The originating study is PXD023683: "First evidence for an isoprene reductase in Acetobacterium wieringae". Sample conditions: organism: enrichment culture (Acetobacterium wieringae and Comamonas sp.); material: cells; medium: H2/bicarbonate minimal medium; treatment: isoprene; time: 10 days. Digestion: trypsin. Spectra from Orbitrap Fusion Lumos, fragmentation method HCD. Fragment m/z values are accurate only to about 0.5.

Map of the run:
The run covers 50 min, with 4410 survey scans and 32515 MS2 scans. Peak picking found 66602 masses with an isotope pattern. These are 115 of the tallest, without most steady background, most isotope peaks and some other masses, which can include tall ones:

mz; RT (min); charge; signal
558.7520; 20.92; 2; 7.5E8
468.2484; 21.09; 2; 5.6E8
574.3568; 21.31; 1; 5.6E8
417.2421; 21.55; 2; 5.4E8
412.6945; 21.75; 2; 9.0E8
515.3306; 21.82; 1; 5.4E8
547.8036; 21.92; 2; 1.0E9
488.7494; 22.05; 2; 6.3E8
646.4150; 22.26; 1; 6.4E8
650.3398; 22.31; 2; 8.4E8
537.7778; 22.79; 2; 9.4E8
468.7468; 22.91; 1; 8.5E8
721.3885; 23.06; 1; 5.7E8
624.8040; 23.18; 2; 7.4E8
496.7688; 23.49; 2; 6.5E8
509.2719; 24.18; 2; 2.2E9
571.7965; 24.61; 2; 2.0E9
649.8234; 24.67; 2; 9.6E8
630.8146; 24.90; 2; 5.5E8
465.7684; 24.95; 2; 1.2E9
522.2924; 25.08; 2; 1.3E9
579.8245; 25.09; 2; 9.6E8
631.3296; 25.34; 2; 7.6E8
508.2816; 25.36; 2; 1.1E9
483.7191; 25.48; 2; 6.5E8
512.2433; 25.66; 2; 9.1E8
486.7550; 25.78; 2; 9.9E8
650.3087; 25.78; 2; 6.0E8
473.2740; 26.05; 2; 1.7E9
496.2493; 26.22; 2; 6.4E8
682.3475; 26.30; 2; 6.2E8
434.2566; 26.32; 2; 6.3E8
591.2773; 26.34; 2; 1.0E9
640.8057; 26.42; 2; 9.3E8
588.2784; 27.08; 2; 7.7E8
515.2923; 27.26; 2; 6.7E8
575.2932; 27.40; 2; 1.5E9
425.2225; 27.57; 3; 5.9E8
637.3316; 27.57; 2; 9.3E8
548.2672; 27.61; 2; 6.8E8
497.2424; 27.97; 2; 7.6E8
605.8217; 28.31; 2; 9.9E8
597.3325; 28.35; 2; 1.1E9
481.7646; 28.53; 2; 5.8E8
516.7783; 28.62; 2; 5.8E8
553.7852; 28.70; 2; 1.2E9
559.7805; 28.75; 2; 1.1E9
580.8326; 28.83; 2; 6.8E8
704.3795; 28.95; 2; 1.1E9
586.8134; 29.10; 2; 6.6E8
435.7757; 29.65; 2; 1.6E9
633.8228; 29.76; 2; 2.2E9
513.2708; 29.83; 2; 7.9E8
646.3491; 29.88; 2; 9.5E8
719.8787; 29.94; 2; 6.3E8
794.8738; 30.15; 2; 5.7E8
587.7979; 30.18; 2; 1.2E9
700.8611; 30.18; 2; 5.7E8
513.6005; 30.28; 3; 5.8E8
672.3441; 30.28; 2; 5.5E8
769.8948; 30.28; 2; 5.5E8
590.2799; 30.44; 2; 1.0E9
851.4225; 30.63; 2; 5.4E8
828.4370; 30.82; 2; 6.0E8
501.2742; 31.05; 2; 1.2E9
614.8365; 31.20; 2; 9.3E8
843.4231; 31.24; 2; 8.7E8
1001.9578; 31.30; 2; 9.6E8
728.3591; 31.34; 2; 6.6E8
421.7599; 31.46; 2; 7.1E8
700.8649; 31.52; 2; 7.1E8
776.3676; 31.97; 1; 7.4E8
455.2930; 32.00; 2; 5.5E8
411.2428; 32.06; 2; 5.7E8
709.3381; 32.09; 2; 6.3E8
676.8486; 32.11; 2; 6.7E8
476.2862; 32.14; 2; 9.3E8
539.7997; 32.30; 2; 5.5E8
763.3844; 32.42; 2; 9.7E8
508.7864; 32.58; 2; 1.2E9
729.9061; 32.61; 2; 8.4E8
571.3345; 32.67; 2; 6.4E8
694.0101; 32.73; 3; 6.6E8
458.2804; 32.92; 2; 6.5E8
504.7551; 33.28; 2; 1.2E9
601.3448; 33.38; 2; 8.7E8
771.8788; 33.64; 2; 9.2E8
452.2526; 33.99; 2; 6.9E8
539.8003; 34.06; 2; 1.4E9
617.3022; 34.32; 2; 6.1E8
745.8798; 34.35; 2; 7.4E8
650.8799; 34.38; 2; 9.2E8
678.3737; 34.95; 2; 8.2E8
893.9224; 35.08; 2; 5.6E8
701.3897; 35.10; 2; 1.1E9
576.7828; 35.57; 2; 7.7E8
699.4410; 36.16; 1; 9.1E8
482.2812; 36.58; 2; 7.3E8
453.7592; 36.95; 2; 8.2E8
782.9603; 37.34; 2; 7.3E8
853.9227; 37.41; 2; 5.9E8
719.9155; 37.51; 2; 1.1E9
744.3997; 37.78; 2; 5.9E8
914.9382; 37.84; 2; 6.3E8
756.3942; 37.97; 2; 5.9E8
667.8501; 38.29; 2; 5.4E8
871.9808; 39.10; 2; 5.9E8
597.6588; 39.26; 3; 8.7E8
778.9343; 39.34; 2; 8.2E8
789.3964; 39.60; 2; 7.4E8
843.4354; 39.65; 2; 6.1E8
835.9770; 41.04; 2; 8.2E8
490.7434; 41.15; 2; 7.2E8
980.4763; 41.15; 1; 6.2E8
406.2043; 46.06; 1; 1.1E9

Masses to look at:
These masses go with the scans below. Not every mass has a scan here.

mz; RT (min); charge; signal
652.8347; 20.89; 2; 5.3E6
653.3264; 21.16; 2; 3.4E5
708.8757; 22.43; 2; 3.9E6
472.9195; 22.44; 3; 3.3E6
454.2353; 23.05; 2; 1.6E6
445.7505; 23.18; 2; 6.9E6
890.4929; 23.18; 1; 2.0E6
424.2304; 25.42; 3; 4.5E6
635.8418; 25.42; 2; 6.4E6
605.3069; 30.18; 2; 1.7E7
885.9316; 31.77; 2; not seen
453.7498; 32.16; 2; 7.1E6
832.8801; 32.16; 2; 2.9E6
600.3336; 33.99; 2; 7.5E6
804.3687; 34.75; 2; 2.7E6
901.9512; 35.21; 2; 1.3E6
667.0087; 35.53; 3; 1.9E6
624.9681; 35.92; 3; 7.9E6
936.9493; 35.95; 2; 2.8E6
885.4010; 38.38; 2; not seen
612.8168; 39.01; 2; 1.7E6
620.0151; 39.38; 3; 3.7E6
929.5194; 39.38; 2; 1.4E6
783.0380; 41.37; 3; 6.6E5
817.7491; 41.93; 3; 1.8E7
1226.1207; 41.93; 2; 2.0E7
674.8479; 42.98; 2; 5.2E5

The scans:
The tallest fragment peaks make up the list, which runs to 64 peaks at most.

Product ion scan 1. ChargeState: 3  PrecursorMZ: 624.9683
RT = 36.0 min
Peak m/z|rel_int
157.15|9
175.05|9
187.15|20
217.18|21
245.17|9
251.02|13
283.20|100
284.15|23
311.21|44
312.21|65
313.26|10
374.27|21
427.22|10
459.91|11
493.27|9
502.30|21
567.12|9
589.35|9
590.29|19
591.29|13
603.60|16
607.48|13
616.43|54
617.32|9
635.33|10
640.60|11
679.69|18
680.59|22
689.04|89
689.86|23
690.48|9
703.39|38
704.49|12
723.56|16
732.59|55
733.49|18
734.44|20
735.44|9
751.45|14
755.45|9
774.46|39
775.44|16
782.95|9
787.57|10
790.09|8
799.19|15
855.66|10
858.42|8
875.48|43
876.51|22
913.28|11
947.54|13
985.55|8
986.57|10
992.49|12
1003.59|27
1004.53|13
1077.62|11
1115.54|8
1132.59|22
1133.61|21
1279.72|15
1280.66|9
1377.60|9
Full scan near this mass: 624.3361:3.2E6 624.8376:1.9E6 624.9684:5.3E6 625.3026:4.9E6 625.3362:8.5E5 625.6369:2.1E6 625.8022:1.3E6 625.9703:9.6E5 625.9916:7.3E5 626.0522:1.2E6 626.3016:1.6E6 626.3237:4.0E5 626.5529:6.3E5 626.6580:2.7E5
Annotated peaks:
- y1, 175.05
- a2, 283.20
- b2, 311.21
- y2, 312.21
- y3, 427.22
- y11^3+, 459.91
- y8-18^2+, 493.27
- y8^2+, 502.30
- y9^2+, 567.12
- y4, 590.29
- y10^2+, 640.60
- y11^2+, 689.04
- y5, 703.39
- y5 iso1, 704.49
- y12^2+, 732.59
- y6, 774.46
- y6 iso1, 775.44
- y14^2+, 855.66
- y7-17, 858.42
- y7, 875.48
- y7 iso1, 876.51
- y8-18, 985.55
- y8, 1003.59
- y8 iso1, 1004.53
- y9-17, 1115.54
- y9, 1132.59
- y10, 1279.72
- y10 iso1, 1280.66
Call: YFVSPFEQTALYDHR (firm, 99%)

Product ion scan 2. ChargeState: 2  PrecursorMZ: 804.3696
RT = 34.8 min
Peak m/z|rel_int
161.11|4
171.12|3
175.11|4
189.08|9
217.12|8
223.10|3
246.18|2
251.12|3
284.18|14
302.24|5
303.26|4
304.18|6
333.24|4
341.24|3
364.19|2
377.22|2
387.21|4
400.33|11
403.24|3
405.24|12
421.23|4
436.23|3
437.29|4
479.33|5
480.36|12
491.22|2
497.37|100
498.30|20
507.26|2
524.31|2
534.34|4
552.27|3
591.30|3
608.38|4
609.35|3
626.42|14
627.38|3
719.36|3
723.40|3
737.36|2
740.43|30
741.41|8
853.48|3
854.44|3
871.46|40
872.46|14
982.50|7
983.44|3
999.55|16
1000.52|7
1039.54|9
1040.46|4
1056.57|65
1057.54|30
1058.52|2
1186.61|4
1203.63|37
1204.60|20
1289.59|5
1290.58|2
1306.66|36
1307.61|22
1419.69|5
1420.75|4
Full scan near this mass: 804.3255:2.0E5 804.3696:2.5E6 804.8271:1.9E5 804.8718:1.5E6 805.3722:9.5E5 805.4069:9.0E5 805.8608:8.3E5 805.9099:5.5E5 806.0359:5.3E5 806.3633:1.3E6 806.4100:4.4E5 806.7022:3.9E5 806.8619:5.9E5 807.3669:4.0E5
Annotated peaks:
- a2, 161.11
- b2-18, 171.12
- y1, 175.11
- b2, 189.08
- y2, 246.18
- b3-18, 284.18
- b3, 302.24
- y3, 303.26
- a4, 377.22
- b4-18, 387.21
- y4, 400.33
- b4, 405.24
- y8^2+, 436.23
- y5-18, 479.33
- y5-17, 480.36
- y5, 497.37
- y5 iso1, 498.30
- a5, 524.31
- b5-18, 534.34
- b5, 552.27
- b6-18, 591.30
- y6-18, 608.38
- y6, 626.42
- y6 iso1, 627.38
- b7-18, 719.36
- y7-17, 723.40
- b7, 737.36
- y7, 740.43
- y7 iso1, 741.41
- y8-18, 853.48
- y8-17, 854.44
- y8, 871.46
- y8 iso1, 872.46
- y9, 999.55
- y9 iso1, 1000.52
- y10-17, 1039.54
- y10-17 iso1, 1040.46
- y10, 1056.57
- y10 iso1, 1057.54
- y11-17, 1186.61
- y11, 1203.63
- y11 iso1, 1204.60
- y12-17, 1289.59
- y12-17 iso1, 1290.58
- y12, 1306.66
- y12 iso1, 1307.61
- y13, 1419.69
- y13 iso1, 1420.75
Call: TSLCFGQMNEPPGAR (firm, 99%)

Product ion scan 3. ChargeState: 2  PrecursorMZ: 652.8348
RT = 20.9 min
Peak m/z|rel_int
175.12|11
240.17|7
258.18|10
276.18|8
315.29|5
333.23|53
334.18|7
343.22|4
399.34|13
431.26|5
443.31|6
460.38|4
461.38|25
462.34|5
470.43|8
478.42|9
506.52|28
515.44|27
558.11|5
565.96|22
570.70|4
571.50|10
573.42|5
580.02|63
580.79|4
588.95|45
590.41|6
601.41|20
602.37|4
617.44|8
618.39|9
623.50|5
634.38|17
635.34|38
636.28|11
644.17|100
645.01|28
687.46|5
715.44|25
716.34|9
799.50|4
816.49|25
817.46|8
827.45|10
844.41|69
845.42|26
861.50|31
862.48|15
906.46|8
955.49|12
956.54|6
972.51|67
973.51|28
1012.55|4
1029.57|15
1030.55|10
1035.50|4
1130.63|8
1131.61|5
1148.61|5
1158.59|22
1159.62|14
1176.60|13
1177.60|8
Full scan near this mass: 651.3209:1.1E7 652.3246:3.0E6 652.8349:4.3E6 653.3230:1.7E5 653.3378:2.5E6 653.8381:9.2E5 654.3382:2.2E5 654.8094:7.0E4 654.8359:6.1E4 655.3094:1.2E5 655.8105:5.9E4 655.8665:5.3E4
Annotated peaks:
- y2-18, 258.18
- y2, 276.18
- y3-18, 315.29
- y3, 333.23
- b3, 399.34
- y4-18, 443.31
- y4, 461.38
- y4 iso1, 462.34
- b4, 470.43
- b9^2+, 515.44
- y10-18^2+, 565.96
- b10^2+, 580.02
- y5, 590.41
- b5, 601.41
- b5 iso1, 602.37
- parent-18^2+, 644.17
- b6, 715.44
- b6 iso1, 716.34
- a7, 816.49
- b7-17, 827.45
- b7, 844.41
- b7 iso1, 845.42
- y8, 906.46
- b8-17, 955.49
- b8-17 iso1, 956.54
- b8, 972.51
- b8 iso1, 973.51
- b9-17, 1012.55
- b9, 1029.57
- b9 iso1, 1030.55
- y9, 1035.50
- y10-18 or a10, 1130.63
- y10, 1148.61
- b10, 1158.59
- b10 iso1, 1159.62
Call: RIEAMNEKGEK (firm, 99%)

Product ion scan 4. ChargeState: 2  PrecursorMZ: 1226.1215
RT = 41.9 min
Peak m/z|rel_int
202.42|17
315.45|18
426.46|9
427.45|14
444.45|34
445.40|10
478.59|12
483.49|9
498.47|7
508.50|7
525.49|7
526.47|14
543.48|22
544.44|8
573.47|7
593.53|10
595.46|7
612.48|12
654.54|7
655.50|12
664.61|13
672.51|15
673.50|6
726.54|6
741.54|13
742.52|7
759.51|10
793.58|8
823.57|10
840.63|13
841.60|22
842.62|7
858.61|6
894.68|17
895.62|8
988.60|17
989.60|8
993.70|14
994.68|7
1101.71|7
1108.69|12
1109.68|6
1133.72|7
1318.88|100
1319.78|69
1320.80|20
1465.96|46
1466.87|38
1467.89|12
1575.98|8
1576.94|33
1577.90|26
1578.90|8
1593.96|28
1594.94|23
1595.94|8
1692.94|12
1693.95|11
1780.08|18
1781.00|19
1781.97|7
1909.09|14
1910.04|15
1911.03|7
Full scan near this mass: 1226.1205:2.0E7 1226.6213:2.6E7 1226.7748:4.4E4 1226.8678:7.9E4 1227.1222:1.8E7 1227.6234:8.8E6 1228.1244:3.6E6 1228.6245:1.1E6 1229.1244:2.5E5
Annotated peaks:
- b2, 202.42
- b3, 315.45
- b4-18, 426.46
- b4-17, 427.45
- b4, 444.45
- b4 iso1, 445.40
- y4, 478.59
- b5-18, 525.49
- b5-17, 526.47
- b5, 543.48
- b5 iso1, 544.44
- y5, 593.53
- b6-18, 654.54
- b6-17, 655.50
- y6, 664.61
- b6, 672.51
- b6 iso1, 673.50
- b7-18, 741.54
- b7, 759.51
- y7, 793.58
- b8-18, 840.63
- b8-17, 841.60
- b8-17 iso1, 842.62
- b8, 858.61
- y8, 894.68
- y8 iso1, 895.62
- y9, 993.70
- y9 iso1, 994.68
- y10, 1108.69
- y10 iso1, 1109.68
- b10, 1133.72
- y12, 1318.88
- y12 iso1, 1319.78
- y13, 1465.96
- y13 iso1, 1466.87
- y14-18, 1575.98
- y14-17, 1576.94
- y14-17 iso1, 1577.90
- y14, 1593.96
- y14 iso1, 1594.94
- y15, 1692.94
- y15 iso1, 1693.95
- y16, 1780.08
- y16 iso1, 1781.00
- y17, 1909.09
- y17 iso1, 1910.04
Call: SNIEVESVQFPIDVTEADFIAK (firm, 99%)

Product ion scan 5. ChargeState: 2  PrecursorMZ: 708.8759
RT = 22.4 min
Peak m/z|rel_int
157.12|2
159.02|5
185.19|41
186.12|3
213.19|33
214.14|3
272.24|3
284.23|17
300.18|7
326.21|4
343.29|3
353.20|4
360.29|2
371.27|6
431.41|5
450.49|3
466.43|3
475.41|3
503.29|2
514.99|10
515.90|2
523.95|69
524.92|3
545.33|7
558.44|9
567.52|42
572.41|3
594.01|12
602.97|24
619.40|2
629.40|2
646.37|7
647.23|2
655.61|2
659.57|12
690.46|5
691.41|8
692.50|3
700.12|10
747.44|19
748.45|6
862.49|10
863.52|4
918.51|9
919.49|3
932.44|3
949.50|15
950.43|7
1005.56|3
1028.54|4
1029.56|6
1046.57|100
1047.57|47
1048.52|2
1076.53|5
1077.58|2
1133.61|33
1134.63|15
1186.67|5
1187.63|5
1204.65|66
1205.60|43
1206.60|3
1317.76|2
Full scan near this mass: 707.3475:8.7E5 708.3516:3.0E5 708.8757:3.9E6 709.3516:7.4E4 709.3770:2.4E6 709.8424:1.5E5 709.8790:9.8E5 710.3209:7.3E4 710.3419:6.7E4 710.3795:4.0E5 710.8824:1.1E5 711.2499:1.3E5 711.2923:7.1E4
Annotated peaks:
- a2, 185.19
- b2, 213.19
- b3, 284.23
- b4-18, 353.20
- y3, 360.29
- b4, 371.27
- y4, 431.41
- y9^2+, 475.41
- y10-18^2+, 514.99
- y10^2+, 523.95
- y5, 545.33
- y11-18^2+, 558.44
- y11^2+, 567.52
- y12-18^2+, 594.01
- y12^2+, 602.97
- y6-17, 629.40
- y6, 646.37
- y6 iso1, 647.23
- y13^2+, 659.57
- parent-18^2+, 700.12
- y7, 747.44
- y7 iso1, 748.45
- y8, 862.49
- y8 iso1, 863.52
- y9-17, 932.44
- y9, 949.50
- y9 iso1, 950.43
- y10-18, 1028.54
- y10, 1046.57
- y10 iso1, 1047.57
- y11, 1133.61
- y11 iso1, 1134.63
- y12-18, 1186.67
- y12-17, 1187.63
- y12, 1204.65
- y12 iso1, 1205.60
- y13, 1317.76
Call: VIASPSDTTNAGRK (firm, 99%)

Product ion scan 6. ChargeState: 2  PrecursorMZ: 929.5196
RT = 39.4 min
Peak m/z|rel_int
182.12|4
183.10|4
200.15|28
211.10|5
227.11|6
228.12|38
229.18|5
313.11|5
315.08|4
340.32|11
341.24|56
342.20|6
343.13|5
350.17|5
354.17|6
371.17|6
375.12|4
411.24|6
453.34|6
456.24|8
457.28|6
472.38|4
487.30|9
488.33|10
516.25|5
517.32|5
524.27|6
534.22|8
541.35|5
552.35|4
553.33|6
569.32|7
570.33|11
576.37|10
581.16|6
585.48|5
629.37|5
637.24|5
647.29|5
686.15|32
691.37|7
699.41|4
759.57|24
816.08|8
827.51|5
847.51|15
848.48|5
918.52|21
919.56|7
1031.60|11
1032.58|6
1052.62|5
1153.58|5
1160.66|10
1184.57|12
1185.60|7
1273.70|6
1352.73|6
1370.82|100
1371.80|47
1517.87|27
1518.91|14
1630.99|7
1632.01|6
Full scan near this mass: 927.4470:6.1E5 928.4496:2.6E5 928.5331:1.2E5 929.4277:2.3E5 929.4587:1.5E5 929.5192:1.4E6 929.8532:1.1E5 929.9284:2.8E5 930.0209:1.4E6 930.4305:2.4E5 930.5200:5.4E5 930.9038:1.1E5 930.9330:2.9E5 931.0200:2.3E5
Annotated peaks:
- a2 or y2-18, 200.15
- b2-17, 211.10
- b2, 228.12
- b3, 341.24
- b4, 488.33
- y10^2+, 516.25
- y5, 576.37
- b5, 585.48
- y13^2+, 686.15
- y6, 691.37
- y14^2+, 759.57
- y15^2+, 816.08
- b7, 827.51
- y8, 847.51
- y8 iso1, 848.48
- y9, 918.52
- y9 iso1, 919.56
- y10, 1031.60
- y10 iso1, 1032.58
- y11, 1160.66
- y12, 1273.70
- y13-18, 1352.73
- y13, 1370.82
- y13 iso1, 1371.80
- y14, 1517.87
- y14 iso1, 1518.91
- y15, 1630.99
- y15 iso1, 1632.01
Call: NILFPLEIAGVDKETAK (firm, 99%)

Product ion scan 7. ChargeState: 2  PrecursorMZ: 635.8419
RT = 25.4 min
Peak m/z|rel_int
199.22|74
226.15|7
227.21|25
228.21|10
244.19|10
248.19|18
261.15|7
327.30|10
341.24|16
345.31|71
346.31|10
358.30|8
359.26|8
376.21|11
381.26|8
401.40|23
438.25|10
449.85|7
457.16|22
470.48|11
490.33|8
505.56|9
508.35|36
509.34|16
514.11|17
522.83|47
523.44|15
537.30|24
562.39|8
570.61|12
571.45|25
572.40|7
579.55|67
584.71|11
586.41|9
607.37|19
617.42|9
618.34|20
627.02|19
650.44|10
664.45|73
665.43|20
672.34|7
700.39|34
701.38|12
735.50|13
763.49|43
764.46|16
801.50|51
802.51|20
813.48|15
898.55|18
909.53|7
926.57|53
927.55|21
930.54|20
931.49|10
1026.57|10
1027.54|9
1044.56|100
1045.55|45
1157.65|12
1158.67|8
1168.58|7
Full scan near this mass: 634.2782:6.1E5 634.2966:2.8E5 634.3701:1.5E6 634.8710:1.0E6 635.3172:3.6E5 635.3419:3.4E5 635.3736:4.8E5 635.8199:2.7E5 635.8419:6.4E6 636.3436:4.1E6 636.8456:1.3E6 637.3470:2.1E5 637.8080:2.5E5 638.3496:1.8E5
Annotated peaks:
- a2, 199.22
- b2, 227.21
- y2, 248.19
- y3-18, 327.30
- b3, 341.24
- y3, 345.31
- y7^2+, 401.40
- y4-18, 490.33
- y4, 508.35
- y4 iso1, 509.34
- y9^2+, 522.83
- y10^2+, 579.55
- y5 or b5, 607.37
- parent-18^2+, 627.02
- y6, 664.45
- y6 iso1, 665.43
- a7, 735.50
- b7, 763.49
- b7 iso1, 764.46
- y7, 801.50
- y7 iso1, 802.51
- a8, 898.55
- b8-17, 909.53
- b8, 926.57
- b8 iso1, 927.55
- y8, 930.54
- y8 iso1, 931.49
- y9-18, 1026.57
- y9, 1044.56
- y9 iso1, 1045.55
- y10, 1157.65
- y10 iso1, 1158.67
Call: IINEHGVYPTK (firm, 99%)

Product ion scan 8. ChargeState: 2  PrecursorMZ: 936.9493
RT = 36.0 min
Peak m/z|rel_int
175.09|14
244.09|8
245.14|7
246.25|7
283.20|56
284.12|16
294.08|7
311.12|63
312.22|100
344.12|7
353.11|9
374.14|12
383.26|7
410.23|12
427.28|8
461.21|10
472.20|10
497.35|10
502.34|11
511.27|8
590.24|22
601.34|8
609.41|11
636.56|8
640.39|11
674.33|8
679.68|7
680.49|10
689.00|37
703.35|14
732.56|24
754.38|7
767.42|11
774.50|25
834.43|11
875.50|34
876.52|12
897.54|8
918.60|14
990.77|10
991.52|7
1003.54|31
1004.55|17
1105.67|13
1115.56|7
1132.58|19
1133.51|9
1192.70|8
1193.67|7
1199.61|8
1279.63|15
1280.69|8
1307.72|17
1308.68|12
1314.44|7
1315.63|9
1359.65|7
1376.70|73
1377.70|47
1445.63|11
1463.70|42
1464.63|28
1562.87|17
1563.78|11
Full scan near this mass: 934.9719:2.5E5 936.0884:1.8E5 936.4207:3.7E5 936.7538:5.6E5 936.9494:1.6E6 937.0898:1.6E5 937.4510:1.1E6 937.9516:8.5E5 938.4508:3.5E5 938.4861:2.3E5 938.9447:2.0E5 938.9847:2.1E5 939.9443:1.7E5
Same neutral mass as scan 1, in a different charge state and at about the same time. Shared peaks include scan 1's y7, y8, y8^2+, y9, y10, y10^2+, y11^2+ and y12^2+.
Annotated peaks:
- y1, 175.09
- a2, 283.20
- b2, 311.12
- y2, 312.22
- b3, 410.23
- y3, 427.28
- b4, 497.35
- y8^2+, 502.34
- y4, 590.24
- y10^2+, 640.39
- y11^2+, 689.00
- y5, 703.35
- y12^2+, 732.56
- y6, 774.50
- y7, 875.50
- y7 iso1, 876.52
- y8, 1003.54
- y8 iso1, 1004.55
- y9-17, 1115.56
- y9, 1132.58
- y9 iso1, 1133.51
- y10, 1279.63
- y10 iso1, 1280.69
- y11-17, 1359.65
- y11, 1376.70
- y11 iso1, 1377.70
- y12-18, 1445.63
- y12, 1463.70
- y12 iso1, 1464.63
- y13, 1562.87
- y13 iso1, 1563.78
Call: YFVSPFEQTALYDHR (firm, 99%)

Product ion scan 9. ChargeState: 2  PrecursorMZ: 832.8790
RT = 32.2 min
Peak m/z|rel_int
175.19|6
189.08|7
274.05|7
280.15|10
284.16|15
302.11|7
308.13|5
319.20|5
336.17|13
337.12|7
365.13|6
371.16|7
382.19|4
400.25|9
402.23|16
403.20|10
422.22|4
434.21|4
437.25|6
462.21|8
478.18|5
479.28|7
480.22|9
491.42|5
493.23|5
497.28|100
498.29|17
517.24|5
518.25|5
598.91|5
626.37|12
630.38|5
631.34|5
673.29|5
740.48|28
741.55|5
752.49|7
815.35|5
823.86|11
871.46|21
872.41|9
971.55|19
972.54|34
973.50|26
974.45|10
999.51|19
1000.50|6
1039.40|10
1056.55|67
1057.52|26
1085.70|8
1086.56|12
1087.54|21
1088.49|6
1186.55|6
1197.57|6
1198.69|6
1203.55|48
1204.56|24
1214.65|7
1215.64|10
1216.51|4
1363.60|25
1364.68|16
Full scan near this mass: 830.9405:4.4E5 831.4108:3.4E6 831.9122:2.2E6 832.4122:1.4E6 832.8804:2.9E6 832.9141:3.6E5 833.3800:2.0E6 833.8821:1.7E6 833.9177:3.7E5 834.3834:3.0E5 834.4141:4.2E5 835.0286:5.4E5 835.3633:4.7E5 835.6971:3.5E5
Relative to scan 2, this peptide measures about 57.02 Da heavier. Recurring here: that scan's y4, y5, y6, y7, y8, y9, y10 and y11. Moved by the same mass: scan 2's b4 to 462.21, y12 to 1363.60.
Annotated peaks:
- y1, 175.19
- b2, 189.08
- b3-18, 284.16
- b3, 302.11
- y4-18, 382.19
- y4, 400.25
- a4, 434.21
- b4, 462.21
- y5-18, 479.28
- y5-17, 480.22
- y5, 497.28
- y5 iso1, 498.29
- y6, 626.37
- y7, 740.48
- y7 iso1, 741.55
- parent-18^2+, 823.86
- y8, 871.46
- y8 iso1, 872.41
- y9, 999.51
- y9 iso1, 1000.50
- b9, 1039.40
- y10, 1056.55
- y10 iso1, 1057.52
- y11-17, 1186.55
- y11, 1203.55
- y11 iso1, 1204.56
- y12, 1363.60
- y12 iso1, 1364.68
Call: TSLC(+57.02)FGQMNEPPGAR (firm, 99%)

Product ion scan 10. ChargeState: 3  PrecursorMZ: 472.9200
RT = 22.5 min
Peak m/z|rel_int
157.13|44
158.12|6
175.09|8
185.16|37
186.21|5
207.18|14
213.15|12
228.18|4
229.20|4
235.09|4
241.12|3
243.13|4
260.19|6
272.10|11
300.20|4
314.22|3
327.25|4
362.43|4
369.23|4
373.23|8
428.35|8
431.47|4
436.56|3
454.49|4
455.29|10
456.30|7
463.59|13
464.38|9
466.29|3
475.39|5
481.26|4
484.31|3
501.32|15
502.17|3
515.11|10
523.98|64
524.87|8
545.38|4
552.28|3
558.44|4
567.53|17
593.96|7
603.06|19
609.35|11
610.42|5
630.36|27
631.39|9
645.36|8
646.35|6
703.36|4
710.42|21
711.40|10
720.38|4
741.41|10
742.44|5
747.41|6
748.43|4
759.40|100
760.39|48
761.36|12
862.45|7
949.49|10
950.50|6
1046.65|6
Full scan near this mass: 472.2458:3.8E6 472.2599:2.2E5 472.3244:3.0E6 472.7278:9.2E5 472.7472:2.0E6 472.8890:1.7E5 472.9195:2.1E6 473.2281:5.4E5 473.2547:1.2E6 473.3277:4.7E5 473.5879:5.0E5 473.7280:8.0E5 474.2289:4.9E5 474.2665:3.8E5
Same neutral mass as scan 5, at another charge and at about the same time. Recurring here: that scan's y7, y8, y9, y9^2+, y10, y10^2+, y11^2+ and y12^2+.
Annotated peaks:
- a2, 185.16
- b2, 213.15
- y9^2+, 475.39
- y10^2+, 523.98
- y5, 545.38
- y11^2+, 567.53
- y12^2+, 603.06
- y7, 747.41
- y7 iso1, 748.43
- y8, 862.45
- y9, 949.49
- y9 iso1, 950.50
- y10, 1046.65
Call: VIASPSDTTNAGRK (firm, 99%)

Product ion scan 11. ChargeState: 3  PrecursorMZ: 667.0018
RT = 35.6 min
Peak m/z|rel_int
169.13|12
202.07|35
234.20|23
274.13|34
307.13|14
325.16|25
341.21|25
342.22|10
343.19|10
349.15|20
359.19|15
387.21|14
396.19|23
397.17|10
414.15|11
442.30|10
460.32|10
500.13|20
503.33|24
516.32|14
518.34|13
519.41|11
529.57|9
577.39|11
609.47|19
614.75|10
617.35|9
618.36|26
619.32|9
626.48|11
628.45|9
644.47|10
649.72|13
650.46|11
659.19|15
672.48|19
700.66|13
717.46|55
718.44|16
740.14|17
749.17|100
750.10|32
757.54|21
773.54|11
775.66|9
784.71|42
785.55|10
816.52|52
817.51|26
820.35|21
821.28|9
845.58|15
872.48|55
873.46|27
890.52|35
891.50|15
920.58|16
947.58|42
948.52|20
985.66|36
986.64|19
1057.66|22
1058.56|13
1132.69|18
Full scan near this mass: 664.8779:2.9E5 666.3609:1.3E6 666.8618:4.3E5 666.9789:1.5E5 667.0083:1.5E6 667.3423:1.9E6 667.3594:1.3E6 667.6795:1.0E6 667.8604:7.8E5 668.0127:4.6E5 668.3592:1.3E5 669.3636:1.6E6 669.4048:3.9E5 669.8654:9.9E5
Annotated peaks:
- b2-18, 169.13
- y2, 234.20
- b3, 274.13
- b5-18, 414.15
- y4-18, 442.30
- y4, 460.32
- b6, 503.33
- y9^2+, 529.57
- y11^2+, 614.75
- y6, 672.48
- y13^2+, 700.66
- y14^2+, 749.17
- y7, 773.54
- y15^2+, 784.71
- y16^2+, 820.35
- y8, 920.58
- y9, 1057.66
- y9 iso1, 1058.56
Call: EGSSAAPTAGLHFTPDLLSK (good, 90%)

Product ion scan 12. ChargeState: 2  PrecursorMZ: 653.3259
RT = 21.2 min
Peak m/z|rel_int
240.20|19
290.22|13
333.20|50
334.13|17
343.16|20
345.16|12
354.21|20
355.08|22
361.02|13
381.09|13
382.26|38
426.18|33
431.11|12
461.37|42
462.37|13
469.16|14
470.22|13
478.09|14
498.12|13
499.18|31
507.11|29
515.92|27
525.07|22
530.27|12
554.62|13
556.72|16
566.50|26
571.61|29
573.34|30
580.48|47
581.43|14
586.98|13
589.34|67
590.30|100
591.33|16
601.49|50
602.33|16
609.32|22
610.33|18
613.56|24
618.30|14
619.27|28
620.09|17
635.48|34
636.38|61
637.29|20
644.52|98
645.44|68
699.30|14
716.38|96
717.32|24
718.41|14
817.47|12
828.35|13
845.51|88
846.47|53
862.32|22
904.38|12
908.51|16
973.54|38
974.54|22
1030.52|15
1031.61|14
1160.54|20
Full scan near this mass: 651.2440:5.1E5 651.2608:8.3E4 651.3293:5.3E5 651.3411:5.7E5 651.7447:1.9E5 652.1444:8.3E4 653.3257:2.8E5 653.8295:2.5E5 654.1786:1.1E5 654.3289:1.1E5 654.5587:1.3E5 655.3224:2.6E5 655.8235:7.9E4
Relative to scan 3, this peptide measures about 0.98 Da heavier. Shared peaks include scan 3's b5, b9^2+, b10^2+, y3, y4 and y5.
Annotated peaks:
- y3, 333.20
- b3-17, 382.26
- y4, 461.37
- y4 iso1, 462.37
- b9^2+, 515.92
- b10^2+, 580.48
- y5, 590.30
- y5 iso1, 591.33
- b5, 601.49
- b5 iso1, 602.33
- parent-18^2+, 644.52
- b6-17, 699.30
- b6, 716.38
- b6 iso1, 717.32
- a7, 817.47
- b7-17, 828.35
- b7, 845.51
- b7 iso1, 846.47
- b8, 973.54
- b8 iso1, 974.54
- b9, 1030.52
Call: RIEAMN(+0.98)EKGEK (firm, 98%)

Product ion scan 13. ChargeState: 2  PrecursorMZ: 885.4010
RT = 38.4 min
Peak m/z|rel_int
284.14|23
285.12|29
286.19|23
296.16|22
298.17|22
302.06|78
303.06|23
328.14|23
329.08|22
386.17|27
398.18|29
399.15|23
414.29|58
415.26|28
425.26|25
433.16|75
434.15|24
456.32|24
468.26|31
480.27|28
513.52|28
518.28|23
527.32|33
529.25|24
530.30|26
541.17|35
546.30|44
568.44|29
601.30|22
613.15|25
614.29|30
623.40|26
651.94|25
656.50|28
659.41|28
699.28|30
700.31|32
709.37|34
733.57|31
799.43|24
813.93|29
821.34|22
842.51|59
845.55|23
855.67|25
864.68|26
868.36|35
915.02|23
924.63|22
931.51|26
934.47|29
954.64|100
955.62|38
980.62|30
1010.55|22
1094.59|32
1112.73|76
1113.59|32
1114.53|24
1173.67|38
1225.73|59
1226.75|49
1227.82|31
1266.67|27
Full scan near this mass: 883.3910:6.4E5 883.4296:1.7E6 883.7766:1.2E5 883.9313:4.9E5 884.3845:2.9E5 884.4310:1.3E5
Annotated peaks: no assignments
Call: no reliable match

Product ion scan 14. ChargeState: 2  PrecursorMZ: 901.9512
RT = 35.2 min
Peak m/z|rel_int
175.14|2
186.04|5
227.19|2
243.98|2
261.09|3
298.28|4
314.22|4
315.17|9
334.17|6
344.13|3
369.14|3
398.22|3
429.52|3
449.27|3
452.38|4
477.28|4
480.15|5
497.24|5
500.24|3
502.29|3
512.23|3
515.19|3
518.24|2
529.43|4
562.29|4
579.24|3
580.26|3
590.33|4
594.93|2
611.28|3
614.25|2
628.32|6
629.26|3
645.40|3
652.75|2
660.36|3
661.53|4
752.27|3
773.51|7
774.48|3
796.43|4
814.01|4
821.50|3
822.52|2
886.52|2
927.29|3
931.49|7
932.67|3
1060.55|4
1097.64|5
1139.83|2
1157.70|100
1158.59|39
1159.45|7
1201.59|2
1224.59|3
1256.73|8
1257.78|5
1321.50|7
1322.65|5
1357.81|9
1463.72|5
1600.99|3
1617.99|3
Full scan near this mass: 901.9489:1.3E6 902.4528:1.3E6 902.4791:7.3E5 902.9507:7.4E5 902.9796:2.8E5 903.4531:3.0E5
Annotated peaks:
- y1, 175.14
- b2, 186.04
- b3-17, 298.28
- b3, 315.17
- b6-18, 628.32
- y7, 773.51
- y7 iso1, 774.48
- y9, 931.49
- y9 iso1, 932.67
- y10, 1060.55
- y11, 1157.70
- y11 iso1, 1158.59
- y12, 1256.73
- y12 iso1, 1257.78
- y13, 1357.81
- y15, 1617.99
Call: GQEMTVPEGTTILEAAR (firm, 99%)

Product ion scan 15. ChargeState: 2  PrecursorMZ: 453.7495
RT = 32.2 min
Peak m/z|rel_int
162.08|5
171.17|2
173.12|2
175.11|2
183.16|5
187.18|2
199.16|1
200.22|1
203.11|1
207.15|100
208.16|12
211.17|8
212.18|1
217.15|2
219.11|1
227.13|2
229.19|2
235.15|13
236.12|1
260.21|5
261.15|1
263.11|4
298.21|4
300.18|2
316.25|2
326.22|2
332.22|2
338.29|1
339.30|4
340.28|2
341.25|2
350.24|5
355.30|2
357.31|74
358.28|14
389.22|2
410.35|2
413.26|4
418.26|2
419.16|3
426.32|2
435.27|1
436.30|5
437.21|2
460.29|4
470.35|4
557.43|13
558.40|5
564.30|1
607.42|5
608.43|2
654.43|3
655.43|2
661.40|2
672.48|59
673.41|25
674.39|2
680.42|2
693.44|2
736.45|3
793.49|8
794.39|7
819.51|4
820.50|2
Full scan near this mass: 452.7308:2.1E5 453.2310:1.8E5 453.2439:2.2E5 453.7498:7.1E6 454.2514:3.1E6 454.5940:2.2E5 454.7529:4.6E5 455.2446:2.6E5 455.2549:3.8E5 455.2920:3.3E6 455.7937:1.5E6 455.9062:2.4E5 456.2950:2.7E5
Annotated peaks:
- a2, 207.15
- b2, 235.15
- y2, 260.21
- y3-18, 339.30
- b3, 350.24
- y3, 357.31
- y3 iso1, 358.28
- b4-18, 419.16
- b4, 437.21
- y4, 470.35
- y5, 557.43
- y5 iso1, 558.40
- y6-18, 654.43
- y6, 672.48
- y6 iso1, 673.41
- y7, 819.51
- y7 iso1, 820.50
Call: SFDSIPLK (firm, 99%)

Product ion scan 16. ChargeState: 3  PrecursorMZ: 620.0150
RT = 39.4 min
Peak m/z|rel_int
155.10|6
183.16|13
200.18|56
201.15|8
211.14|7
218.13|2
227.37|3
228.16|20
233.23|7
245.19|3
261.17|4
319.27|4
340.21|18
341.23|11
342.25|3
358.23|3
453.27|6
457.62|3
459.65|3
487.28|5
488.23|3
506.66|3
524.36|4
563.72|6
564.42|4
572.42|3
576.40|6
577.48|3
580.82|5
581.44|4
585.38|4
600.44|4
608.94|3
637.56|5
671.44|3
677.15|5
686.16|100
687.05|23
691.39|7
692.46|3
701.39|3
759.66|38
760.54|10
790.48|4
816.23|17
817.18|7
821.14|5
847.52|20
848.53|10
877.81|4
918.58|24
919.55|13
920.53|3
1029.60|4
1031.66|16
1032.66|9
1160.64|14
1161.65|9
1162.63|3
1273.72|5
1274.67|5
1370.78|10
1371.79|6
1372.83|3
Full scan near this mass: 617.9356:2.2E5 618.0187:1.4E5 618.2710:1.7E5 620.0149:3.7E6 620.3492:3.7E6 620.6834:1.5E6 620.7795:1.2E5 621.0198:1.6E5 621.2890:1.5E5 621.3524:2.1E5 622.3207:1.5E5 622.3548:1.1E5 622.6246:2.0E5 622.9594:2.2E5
The same neutral mass as scan 6, at another charge and at about the same time. Shared peaks include that scan's y9, y10, y11, y12, y13, y13^2+, y14^2+ and y15^2+.
Annotated peaks:
- a2 or y2-18, 200.18
- b2-17, 211.14
- y2, 218.13
- b2, 228.16
- y3, 319.27
- y5, 576.40
- y11^2+, 580.82
- b5, 585.38
- y12^2+, 637.56
- y13^2+, 686.16
- y6, 691.39
- y6 iso1, 692.46
- y14^2+, 759.66
- y7, 790.48
- y15^2+, 816.23
- b15^2+, 821.14
- y8, 847.52
- y8 iso1, 848.53
- y9, 918.58
- y9 iso1, 919.55
- y10, 1031.66
- y10 iso1, 1032.66
- y11, 1160.64
- y11 iso1, 1161.65
- y12, 1273.72
- y12 iso1, 1274.67
- y13, 1370.78
- y13 iso1, 1371.79
Call: NILFPLEIAGVDKETAK (firm, 99%)

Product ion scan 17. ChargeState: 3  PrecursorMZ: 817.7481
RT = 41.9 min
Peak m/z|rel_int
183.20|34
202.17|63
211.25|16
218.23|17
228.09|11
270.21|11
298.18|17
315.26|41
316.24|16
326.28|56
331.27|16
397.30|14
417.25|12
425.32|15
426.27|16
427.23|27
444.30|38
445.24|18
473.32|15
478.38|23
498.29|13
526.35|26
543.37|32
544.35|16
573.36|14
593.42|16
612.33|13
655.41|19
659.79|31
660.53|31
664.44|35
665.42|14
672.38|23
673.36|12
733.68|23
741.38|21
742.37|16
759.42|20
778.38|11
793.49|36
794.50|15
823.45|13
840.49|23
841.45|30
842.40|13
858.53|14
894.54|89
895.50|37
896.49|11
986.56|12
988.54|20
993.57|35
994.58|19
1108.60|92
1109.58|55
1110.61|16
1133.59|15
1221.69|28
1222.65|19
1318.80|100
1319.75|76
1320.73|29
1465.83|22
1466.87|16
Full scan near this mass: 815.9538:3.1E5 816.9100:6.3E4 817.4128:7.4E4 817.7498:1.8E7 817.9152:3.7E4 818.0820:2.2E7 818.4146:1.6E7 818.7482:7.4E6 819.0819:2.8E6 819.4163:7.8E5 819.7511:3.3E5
The same neutral mass as scan 4, at another charge and at about the same time. The peaks in common include that scan's y5, y6, y7, y8, y9, y10, y12 and y13.
Annotated peaks:
- b2, 202.17
- y2, 218.23
- b3-17, 298.18
- b3, 315.26
- y3, 331.27
- y7^2+, 397.30
- b4-18, 426.27
- b4-17, 427.23
- b4, 444.30
- y4, 478.38
- b5-17, 526.35
- b5, 543.37
- y5, 593.42
- b6-17, 655.41
- y12^2+, 659.79
- y6, 664.44
- y6 iso1, 665.42
- b6, 672.38
- b6 iso1, 673.36
- y13^2+, 733.68
- b7-18, 741.38
- b7, 759.42
- y7, 793.49
- y7 iso1, 794.50
- b8-18, 840.49
- b8-17, 841.45
- b8-17 iso1, 842.40
- b8, 858.53
- y8, 894.54
- y8 iso1, 895.50
- b9, 986.56
- y9, 993.57
- y9 iso1, 994.58
- y10, 1108.60
- y10 iso1, 1109.58
- b10, 1133.59
- y11, 1221.69
- y11 iso1, 1222.65
- y12, 1318.80
- y12 iso1, 1319.75
- y13, 1465.83
- y13 iso1, 1466.87
Call: SNIEVESVQFPIDVTEADFIAK (firm, 99%)

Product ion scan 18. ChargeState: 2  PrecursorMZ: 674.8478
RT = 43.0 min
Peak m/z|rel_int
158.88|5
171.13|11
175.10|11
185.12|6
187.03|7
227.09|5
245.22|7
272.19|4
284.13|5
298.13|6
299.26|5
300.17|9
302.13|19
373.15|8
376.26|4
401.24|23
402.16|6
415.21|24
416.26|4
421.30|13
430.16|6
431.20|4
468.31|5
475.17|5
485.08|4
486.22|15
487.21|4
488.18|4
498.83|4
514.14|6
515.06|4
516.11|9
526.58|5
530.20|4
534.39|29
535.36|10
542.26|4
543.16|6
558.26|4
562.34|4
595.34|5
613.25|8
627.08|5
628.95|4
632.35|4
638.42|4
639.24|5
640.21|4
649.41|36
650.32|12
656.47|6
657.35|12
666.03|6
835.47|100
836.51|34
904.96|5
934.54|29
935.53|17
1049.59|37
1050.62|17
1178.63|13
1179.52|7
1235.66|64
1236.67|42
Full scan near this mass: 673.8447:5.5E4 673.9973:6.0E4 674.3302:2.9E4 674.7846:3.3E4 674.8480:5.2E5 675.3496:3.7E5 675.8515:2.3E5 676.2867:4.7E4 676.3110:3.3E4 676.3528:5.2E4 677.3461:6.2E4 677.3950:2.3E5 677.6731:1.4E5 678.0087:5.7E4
Annotated peaks:
- b2, 171.13
- y1, 175.10
- a3, 272.19
- b3, 300.17
- b4, 415.21
- b4 iso1, 416.26
- y3, 421.30
- a5, 486.22
- b5, 514.14
- y4, 534.39
- y4 iso1, 535.36
- y5-17, 632.35
- y5, 649.41
- y5 iso1, 650.32
- parent-18^2+, 666.03
- y6, 835.47
- y6 iso1, 836.51
- y7, 934.54
- y7 iso1, 935.53
- y8, 1049.59
- y8 iso1, 1050.62
- y9, 1178.63
- y9 iso1, 1179.52
- y10, 1235.66
- y10 iso1, 1236.67
Call: IGEDVWDIFVR (firm, 99%)

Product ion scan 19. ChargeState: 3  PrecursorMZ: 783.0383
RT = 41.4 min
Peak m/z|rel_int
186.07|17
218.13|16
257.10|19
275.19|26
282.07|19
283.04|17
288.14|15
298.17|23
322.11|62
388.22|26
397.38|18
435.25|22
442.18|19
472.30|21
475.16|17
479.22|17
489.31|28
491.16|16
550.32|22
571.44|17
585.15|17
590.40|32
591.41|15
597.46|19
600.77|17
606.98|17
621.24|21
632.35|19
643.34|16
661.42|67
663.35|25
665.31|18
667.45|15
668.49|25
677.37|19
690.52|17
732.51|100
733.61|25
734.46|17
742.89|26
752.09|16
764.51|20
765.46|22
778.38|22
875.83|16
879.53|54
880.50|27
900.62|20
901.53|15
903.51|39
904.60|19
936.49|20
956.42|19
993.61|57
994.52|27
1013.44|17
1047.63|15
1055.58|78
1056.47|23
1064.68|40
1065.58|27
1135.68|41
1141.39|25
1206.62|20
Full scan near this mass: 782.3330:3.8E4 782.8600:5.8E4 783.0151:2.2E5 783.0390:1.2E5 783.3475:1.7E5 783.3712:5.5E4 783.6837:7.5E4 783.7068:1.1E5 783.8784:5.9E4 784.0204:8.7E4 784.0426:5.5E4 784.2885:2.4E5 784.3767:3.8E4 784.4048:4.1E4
Annotated peaks:
- y2, 218.13
- y3, 275.19
- b3, 322.11
- y4, 388.22
- b4, 435.25
- y5-17, 472.30
- y5, 489.31
- b5, 550.32
- y6, 590.40
- y6 iso1, 591.41
- b11^2+, 606.98
- y7, 661.42
- b6, 665.31
- y8, 732.51
- y8 iso1, 733.61
- y9, 879.53
- y9 iso1, 880.50
- b8, 956.42
- y10, 993.61
- y10 iso1, 994.52
- b9, 1013.44
- y11, 1064.68
- y12, 1135.68
- y13, 1206.62
Call: ACFLDDYQGQAAANFAATTLGAK (firm, 99%)

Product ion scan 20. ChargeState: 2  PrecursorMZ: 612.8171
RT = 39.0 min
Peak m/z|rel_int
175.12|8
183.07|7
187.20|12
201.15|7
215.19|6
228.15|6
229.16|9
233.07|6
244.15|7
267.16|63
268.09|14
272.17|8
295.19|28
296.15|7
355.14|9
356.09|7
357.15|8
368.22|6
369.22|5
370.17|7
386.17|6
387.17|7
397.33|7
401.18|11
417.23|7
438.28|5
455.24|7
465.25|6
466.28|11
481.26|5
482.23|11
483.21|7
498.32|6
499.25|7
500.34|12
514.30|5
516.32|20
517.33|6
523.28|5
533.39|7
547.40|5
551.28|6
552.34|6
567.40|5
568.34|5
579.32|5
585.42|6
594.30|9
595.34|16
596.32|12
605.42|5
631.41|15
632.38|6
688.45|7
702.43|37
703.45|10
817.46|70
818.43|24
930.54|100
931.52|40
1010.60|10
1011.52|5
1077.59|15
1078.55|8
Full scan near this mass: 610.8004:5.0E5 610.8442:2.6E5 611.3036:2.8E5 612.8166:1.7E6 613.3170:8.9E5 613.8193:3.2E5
Annotated peaks:
- y1, 175.12
- a2, 267.16
- b2, 295.19
- y3, 417.23
- y4-18, 498.32
- y4-17, 499.25
- y4, 516.32
- y4 iso1, 517.33
- b4, 523.28
- b5, 594.30
- y5, 631.41
- y5 iso1, 632.38
- y6, 702.43
- y6 iso1, 703.45
- y7, 817.46
- y7 iso1, 818.43
- y8, 930.54
- y8 iso1, 931.52
- y9, 1077.59
- y9 iso1, 1078.55
Call: FFLDADVLER (firm, 99%)

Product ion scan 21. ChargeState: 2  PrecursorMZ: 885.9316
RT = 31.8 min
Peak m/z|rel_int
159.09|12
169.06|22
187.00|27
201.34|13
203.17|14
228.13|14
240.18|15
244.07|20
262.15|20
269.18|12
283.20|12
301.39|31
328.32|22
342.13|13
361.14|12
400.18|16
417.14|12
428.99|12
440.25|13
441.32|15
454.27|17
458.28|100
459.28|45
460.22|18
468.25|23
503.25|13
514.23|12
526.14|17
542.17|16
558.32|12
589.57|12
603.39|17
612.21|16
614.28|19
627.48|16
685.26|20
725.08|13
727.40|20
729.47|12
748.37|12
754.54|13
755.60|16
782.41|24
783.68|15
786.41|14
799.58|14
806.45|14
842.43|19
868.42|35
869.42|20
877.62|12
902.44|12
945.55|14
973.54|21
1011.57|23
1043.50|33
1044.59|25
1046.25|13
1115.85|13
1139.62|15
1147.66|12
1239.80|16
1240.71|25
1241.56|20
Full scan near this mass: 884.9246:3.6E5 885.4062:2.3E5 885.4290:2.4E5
Annotated peaks: no assignments
Call: unassigned

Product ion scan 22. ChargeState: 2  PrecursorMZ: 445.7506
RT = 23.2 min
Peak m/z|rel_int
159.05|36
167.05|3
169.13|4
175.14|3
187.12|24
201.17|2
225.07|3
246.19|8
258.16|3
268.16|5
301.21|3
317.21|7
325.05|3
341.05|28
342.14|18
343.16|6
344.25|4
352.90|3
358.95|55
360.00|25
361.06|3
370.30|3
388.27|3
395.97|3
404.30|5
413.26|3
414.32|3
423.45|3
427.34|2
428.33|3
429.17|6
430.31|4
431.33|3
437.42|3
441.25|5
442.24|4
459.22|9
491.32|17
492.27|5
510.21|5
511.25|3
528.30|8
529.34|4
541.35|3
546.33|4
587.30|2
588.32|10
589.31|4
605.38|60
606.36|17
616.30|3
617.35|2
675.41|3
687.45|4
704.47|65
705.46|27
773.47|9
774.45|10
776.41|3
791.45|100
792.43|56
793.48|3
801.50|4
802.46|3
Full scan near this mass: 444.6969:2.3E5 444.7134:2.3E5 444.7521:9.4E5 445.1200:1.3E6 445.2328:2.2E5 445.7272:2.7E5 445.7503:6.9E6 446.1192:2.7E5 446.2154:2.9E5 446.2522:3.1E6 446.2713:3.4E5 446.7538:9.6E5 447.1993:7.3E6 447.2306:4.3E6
Annotated peaks:
- a2, 159.05
- b2-18, 169.13
- b2, 187.12
- y2, 246.19
- a3, 258.16
- b3-18, 268.16
- y3, 317.21
- y4, 404.30
- y5, 491.32
- y5 iso1, 492.27
- a6, 546.33
- y6-18, 587.30
- y6-17, 588.32
- y6-17 iso1, 589.31
- y6, 605.38
- y6 iso1, 606.36
- y7, 704.47
- y7 iso1, 705.46
- y8-18, 773.47
- y8-17, 774.45
- y8, 791.45
- y8 iso1, 792.43
Call: VSVNSSAVK (firm, 99%)

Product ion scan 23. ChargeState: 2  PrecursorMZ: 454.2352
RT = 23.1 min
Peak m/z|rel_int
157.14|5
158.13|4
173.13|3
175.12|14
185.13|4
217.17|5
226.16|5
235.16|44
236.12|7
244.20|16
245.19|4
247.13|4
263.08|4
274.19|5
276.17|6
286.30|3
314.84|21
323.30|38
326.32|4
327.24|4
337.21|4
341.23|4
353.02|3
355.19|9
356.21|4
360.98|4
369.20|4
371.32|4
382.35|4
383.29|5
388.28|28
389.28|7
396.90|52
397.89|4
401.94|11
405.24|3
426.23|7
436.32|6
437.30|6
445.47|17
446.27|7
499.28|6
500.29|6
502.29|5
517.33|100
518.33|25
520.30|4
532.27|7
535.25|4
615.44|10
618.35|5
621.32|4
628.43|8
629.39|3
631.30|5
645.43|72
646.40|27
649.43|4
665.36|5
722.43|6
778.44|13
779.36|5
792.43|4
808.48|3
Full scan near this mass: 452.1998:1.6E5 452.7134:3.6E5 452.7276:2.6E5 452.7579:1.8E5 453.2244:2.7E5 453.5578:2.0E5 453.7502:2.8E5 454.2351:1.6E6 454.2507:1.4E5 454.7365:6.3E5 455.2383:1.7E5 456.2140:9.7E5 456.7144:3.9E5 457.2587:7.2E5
Annotated peaks:
- y1-18, 157.14
- y1, 175.12
- a2, 235.16
- b2, 263.08
- y2, 274.19
- y5^2+, 323.30
- y3, 388.28
- y3 iso1, 389.28
- y6^2+, 396.90
- parent-18^2+, 445.47
- y4-18, 499.28
- y4-17, 500.29
- b4-18, 502.29
- y4, 517.33
- y4 iso1, 518.33
- b4, 520.30
- y5-17, 628.43
- y5-17 iso1, 629.39
- y5, 645.43
- y5 iso1, 646.40
- y6, 792.43
Call: DFKENVR (good, 95%)

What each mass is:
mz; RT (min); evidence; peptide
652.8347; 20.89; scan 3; RIEAMNEKGEK
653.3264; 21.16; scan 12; RIEAMN(+0.98)EKGEK
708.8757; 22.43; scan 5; VIASPSDTTNAGRK
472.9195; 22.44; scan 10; VIASPSDTTNAGRK
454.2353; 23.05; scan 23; DFKENVR
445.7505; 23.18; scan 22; VSVNSSAVK
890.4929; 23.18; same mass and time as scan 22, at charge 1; VSVNSSAVK
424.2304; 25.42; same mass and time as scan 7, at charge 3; IINEHGVYPTK
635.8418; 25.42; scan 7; IINEHGVYPTK
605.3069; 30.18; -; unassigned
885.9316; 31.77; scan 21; unassigned
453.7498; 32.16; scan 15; SFDSIPLK
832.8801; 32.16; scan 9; TSLC(+57.02)FGQMNEPPGAR
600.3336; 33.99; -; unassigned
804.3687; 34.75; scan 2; TSLCFGQMNEPPGAR
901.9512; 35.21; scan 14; GQEMTVPEGTTILEAAR
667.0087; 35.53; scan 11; EGSSAAPTAGLHFTPDLLSK
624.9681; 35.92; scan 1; YFVSPFEQTALYDHR
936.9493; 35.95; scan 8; YFVSPFEQTALYDHR
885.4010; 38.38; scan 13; unassigned
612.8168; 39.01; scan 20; FFLDADVLER
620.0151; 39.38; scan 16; NILFPLEIAGVDKETAK
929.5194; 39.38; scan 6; NILFPLEIAGVDKETAK
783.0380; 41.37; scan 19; ACFLDDYQGQAAANFAATTLGAK
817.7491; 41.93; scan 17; SNIEVESVQFPIDVTEADFIAK
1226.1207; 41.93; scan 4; SNIEVESVQFPIDVTEADFIAK
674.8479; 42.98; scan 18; IGEDVWDIFVR